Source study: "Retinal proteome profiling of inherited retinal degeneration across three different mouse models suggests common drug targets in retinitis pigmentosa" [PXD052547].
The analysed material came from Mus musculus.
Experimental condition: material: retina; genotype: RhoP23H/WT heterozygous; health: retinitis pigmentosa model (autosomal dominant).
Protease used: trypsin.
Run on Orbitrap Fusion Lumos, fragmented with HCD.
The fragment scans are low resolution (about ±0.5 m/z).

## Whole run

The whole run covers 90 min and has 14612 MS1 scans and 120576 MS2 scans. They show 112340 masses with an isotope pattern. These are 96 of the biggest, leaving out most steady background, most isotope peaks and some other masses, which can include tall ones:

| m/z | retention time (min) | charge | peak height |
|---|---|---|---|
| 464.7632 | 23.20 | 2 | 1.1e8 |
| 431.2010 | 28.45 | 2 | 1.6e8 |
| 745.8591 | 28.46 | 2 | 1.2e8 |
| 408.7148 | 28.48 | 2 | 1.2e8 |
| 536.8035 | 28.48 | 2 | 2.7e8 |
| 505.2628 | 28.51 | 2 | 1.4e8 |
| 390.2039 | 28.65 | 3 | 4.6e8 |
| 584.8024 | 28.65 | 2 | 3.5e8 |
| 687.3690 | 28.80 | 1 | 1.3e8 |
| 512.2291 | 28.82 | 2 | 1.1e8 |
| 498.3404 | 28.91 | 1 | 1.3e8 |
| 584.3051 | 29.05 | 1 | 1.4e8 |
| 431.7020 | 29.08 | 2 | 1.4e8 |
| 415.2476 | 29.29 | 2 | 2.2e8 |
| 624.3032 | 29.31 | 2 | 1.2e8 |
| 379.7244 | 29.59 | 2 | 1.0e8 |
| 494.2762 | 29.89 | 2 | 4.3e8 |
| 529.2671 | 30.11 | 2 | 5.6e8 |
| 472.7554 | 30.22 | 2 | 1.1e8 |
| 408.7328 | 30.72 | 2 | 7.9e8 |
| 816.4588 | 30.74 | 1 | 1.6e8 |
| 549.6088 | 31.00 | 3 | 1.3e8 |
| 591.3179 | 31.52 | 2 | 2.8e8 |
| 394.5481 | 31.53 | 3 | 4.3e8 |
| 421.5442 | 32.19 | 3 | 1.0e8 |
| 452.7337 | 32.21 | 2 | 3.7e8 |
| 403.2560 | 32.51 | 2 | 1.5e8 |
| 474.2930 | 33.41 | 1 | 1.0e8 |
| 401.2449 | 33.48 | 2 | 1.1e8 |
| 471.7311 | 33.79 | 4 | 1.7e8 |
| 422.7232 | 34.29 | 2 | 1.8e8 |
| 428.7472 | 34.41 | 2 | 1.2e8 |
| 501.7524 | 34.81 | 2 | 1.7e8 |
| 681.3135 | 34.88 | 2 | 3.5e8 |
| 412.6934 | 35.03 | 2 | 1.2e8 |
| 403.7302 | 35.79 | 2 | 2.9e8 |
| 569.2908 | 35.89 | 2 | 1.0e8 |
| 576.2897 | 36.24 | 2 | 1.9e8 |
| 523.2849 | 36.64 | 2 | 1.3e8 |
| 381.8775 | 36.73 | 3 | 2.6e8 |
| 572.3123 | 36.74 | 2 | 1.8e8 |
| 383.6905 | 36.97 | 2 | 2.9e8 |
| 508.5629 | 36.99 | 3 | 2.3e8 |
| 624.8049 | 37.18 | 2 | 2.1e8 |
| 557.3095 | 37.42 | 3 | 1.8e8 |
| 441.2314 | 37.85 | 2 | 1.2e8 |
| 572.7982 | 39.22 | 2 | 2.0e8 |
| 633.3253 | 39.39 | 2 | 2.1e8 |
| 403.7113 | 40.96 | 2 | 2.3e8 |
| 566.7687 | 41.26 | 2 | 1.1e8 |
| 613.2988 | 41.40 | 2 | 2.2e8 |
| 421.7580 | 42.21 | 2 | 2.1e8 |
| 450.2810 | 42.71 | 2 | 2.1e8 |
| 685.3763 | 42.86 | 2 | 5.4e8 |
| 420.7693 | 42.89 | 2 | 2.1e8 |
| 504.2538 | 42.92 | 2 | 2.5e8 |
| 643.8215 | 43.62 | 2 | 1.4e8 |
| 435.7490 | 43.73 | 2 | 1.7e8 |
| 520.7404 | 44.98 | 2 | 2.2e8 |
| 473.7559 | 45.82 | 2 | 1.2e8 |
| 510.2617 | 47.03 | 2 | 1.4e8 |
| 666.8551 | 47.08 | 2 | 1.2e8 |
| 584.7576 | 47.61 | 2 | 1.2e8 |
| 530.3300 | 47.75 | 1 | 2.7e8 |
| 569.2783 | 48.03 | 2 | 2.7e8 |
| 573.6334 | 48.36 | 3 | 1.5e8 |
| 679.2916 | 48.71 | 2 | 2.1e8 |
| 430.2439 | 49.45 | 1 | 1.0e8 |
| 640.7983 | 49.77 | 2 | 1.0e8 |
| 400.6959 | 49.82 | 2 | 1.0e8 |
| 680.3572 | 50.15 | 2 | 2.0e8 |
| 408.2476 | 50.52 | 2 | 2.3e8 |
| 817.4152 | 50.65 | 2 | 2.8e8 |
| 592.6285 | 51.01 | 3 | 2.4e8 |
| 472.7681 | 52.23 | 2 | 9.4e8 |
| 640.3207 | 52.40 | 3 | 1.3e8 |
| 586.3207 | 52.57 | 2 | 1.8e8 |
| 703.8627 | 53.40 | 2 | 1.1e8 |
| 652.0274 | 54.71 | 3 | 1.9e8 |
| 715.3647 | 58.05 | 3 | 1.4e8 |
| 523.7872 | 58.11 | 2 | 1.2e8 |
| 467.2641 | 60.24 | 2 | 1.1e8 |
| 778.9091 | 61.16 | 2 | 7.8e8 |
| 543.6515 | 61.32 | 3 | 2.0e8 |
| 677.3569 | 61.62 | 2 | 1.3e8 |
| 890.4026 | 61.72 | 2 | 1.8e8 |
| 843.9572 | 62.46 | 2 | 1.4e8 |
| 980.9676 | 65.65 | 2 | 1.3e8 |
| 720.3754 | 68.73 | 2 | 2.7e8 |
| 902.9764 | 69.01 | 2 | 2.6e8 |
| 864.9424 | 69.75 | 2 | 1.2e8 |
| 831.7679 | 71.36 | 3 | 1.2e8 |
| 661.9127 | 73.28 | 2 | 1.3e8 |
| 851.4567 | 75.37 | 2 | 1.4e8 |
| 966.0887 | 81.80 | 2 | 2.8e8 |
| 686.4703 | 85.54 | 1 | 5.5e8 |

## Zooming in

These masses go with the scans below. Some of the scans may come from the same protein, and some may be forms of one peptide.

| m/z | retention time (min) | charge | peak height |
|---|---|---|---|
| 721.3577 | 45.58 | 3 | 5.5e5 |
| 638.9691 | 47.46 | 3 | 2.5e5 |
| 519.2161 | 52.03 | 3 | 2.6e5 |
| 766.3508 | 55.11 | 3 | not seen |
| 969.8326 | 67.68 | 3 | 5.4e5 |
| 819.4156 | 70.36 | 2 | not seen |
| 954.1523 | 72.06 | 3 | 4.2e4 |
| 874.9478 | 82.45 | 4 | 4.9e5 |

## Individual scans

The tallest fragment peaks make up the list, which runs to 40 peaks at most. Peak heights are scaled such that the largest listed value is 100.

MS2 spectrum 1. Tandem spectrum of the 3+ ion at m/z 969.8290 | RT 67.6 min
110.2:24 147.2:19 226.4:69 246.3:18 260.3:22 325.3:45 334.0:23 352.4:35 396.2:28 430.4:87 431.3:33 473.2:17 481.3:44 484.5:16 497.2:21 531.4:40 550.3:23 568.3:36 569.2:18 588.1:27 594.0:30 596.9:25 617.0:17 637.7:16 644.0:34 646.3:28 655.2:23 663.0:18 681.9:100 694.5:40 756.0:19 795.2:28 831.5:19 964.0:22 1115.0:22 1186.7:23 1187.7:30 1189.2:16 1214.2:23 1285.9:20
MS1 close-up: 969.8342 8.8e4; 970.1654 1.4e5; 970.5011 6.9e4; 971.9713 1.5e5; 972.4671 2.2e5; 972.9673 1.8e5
Fragment matches:
y1 147.2
y2 246.3
y4 430.4
y5 531.4
y6 694.5
y7 831.5
y8^2+ 473.2
y10 1186.7
y10^2+ 594.0
y11 1285.9
b3 352.4
b4 481.3
b5 568.3
b9^2+ 484.5
b11^2+ 596.9
b12^2+ 646.3
b13^2+ 681.9
b5-H2O 550.3
imm. H 110.2
y4 isotope 431.3
b5 isotope 569.2
Best candidate: VDHESLNATPQVAMQVLEIHYTPSVK at M+1
Confidence: 60%
Alternative assignments: VDHESLNATPQVAMQ[Deamidated]VLEIHYTPSVK, 25%
A deamidated peptide is hard to tell from a heavier isotope of the unmodified one.
Source protein: Cell adhesion molecule 2 (Cadm2, Q8BLQ9)

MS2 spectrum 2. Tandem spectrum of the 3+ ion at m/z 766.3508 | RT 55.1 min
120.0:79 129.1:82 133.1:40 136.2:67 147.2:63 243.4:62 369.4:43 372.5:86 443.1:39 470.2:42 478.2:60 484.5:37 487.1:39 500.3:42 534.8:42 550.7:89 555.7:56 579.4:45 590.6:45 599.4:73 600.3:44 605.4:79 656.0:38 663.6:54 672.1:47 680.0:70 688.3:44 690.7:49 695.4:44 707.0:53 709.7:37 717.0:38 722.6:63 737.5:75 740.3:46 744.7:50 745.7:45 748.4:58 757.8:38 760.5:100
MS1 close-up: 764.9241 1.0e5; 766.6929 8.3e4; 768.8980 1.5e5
Fragment matches: none
Best candidate: unidentified

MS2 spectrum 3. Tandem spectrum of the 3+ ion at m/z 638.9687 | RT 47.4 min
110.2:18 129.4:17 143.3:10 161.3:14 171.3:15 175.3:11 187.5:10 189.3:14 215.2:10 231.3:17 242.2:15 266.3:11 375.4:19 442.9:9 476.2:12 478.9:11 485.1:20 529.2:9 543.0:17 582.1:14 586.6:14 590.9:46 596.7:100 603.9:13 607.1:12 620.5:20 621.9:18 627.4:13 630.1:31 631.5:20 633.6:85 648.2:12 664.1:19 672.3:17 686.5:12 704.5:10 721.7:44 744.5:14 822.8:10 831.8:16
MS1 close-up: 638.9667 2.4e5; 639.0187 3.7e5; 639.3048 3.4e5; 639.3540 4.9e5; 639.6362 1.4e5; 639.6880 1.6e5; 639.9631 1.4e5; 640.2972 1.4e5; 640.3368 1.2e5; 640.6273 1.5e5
Fragment matches:
y1 175.3
y4^2+ 266.3
y12^2+ 620.5
y13^2+ 664.1
y14^2+ 721.7
b3-H2O 242.2
b14-H2O^2+ or a7 648.2
Best candidate: STADVDSGASMAGYADLKR
Confidence: 90%
Source protein: Coiled-coil domain-containing protein 126 (Ccdc126, Q8BIS8)

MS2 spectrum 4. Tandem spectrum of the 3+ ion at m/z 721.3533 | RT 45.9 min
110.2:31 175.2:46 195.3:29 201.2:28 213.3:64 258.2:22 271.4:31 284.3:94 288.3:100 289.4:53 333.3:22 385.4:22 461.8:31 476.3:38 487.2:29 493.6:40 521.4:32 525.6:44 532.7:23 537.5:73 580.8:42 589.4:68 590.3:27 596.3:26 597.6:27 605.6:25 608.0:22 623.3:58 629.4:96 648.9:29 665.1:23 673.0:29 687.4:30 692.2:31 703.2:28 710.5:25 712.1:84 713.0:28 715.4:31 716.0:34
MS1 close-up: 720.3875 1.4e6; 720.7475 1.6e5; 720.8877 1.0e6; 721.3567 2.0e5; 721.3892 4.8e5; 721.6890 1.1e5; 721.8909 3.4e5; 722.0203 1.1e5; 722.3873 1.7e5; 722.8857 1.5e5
Fragment matches:
y1 175.2
y6 687.4
y9^2+ 493.6
b2 201.2
b3 288.3
b4^2+ 213.3
b9^2+ 532.7
b10^2+ 589.4
parent-H2O^3+ 715.4
imm. H 110.2
Best candidate: AESHC[Carbamidomethyl]LDHINPSNSLVNVR
Confidence: 90%
Source protein: Zinc finger protein castor homolog 1 (Casz1, Q9CWL2)

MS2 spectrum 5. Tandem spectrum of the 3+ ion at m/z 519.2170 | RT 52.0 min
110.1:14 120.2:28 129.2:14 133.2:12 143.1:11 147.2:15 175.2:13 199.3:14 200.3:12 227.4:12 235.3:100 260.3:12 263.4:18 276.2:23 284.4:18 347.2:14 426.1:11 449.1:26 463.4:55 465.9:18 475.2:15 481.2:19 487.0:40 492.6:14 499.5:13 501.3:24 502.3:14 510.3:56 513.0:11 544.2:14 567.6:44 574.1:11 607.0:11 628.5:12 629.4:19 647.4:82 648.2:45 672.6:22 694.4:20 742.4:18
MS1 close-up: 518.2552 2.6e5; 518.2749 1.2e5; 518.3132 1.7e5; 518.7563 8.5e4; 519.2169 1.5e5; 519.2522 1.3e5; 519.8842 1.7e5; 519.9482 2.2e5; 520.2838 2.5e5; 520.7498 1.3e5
Fragment matches:
y1 147.2
y2 284.4
y3^2+ 199.3
y9^2+ 567.6
y10^2+ 647.4
y11^3+ 481.2
b2 263.4
b7^2+ 449.1
y1-H2O 129.2
a2 235.3
imm. H 110.1
imm. F 120.2
Best candidate: DFC[Carbamidomethyl]DAQC[Carbamidomethyl]DFLHK
Confidence: 99%
Source protein: Zinc finger protein castor homolog 1 (Casz1, Q9CWL2)

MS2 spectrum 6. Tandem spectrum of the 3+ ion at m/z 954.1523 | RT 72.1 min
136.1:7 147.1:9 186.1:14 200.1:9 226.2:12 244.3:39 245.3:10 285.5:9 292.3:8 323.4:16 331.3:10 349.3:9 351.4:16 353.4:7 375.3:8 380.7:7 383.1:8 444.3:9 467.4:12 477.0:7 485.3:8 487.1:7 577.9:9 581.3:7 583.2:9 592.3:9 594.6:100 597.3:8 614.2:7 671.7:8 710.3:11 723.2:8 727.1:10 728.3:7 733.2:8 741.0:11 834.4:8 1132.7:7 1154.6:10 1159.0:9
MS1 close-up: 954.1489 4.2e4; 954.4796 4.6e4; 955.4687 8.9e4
Fragment matches:
y1 147.1
y2 244.3
y6 594.6
b5 485.3
b6 614.2
y2-H2O 226.2
y9-NH3 834.4
b5-H2O 467.4
b6-NH3 597.3
b7-NH3 710.3
a2 200.1
a11 1154.6
Best candidate: QVAVSELLENVGQVNEQDGGAQ[Deamidated]PGPVPK
Confidence: 20%
Alternative assignments: QVAVSELLEN[Deamidated]VGQVNEQDGGAQPGPVPK, 20%; QVAVSELLENVGQVNEQDGGAQPGPVPK at M+1, 15%; QVAVSELLENVGQVN[Deamidated]EQDGGAQPGPVPK, 10%
Source protein: Wolframin (Wfs1, P56695), if the peptide is right

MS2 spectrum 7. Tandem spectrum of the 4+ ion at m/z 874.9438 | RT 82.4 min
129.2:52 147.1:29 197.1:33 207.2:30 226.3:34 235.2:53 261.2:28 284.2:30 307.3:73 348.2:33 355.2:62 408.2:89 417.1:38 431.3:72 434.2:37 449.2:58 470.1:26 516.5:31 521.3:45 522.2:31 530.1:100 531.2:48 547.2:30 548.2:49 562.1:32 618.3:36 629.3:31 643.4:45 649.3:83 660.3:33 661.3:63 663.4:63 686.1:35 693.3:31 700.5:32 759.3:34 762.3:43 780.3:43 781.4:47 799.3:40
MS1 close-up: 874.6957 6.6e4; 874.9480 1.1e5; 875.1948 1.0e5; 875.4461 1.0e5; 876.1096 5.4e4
Fragment matches:
y1 147.1
y2 307.3
y3 408.2
y4 521.3
y4^2+ 261.2
y5 649.3
y6 780.3
b2 235.2
b3 348.2
b4 449.2
b5 548.2
b6 661.3
a2 207.2
Best candidate: AYLTVLGVPEKPQISGFSSPVMEGDLMQLTC[Carbamidomethyl]K at M+1
Confidence: 60%
Alternative assignments: AYLTVLGVPEKPQ[Deamidated]ISGFSSPVMEGDLMQLTC[Carbamidomethyl]K, 20%
A deamidated peptide is hard to tell from a heavier isotope of the unmodified one.
Source protein: Cell adhesion molecule 2 (Cadm2, Q8BLQ9), if the peptide is right

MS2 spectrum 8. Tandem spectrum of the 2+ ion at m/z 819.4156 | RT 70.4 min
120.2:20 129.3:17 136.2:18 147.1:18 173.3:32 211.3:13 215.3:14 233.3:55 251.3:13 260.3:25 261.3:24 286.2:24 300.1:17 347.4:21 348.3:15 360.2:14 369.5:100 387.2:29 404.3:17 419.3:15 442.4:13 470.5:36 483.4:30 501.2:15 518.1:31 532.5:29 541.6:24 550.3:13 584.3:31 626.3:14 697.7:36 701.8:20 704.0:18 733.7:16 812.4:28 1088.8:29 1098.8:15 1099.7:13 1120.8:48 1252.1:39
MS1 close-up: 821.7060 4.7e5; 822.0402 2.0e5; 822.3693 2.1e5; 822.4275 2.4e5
Fragment matches:
y1 147.1
y2 260.3
y10 1120.8
b4 404.3
b5 518.1
y1-H2O 129.3
y4-H2O 442.4
b4-NH3 387.2
b5-NH3 501.2
y3 or b3 347.4
imm. F 120.2
Best candidate: MSQGNPSLESFLSIK
Confidence: 90%
Source protein: Zinc finger protein castor homolog 1 (Casz1, Q9CWL2)

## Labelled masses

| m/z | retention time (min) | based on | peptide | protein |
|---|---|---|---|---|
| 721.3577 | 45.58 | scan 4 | AESHC[Carbamidomethyl]LDHINPSNSLVNVR | Casz1 |
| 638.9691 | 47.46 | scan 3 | STADVDSGASMAGYADLKR | Ccdc126 |
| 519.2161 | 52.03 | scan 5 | DFC[Carbamidomethyl]DAQC[Carbamidomethyl]DFLHK | Casz1 |
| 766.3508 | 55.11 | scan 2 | unassigned | - |
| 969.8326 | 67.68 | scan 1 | VDHESLNATPQVAMQVLEIHYTPSVK at M+1 (uncertain) | Cadm2 |
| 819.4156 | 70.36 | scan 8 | MSQGNPSLESFLSIK | Casz1 |
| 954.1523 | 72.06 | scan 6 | QVAVSELLENVGQVNEQDGGAQ[Deamidated]PGPVPK (only a guess) | Wfs1, if the peptide is right |
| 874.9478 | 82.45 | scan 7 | AYLTVLGVPEKPQISGFSSPVMEGDLMQLTC[Carbamidomethyl]K at M+1 (uncertain) | Cadm2, if the peptide is right |

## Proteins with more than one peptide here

- Scans 4, 5 and 8: 3 peptides of Zinc finger protein castor homolog 1 (Casz1, Q9CWL2). These scans cover residues 961-975, 1017-1028 and 1199-1217 of its 1761 residues.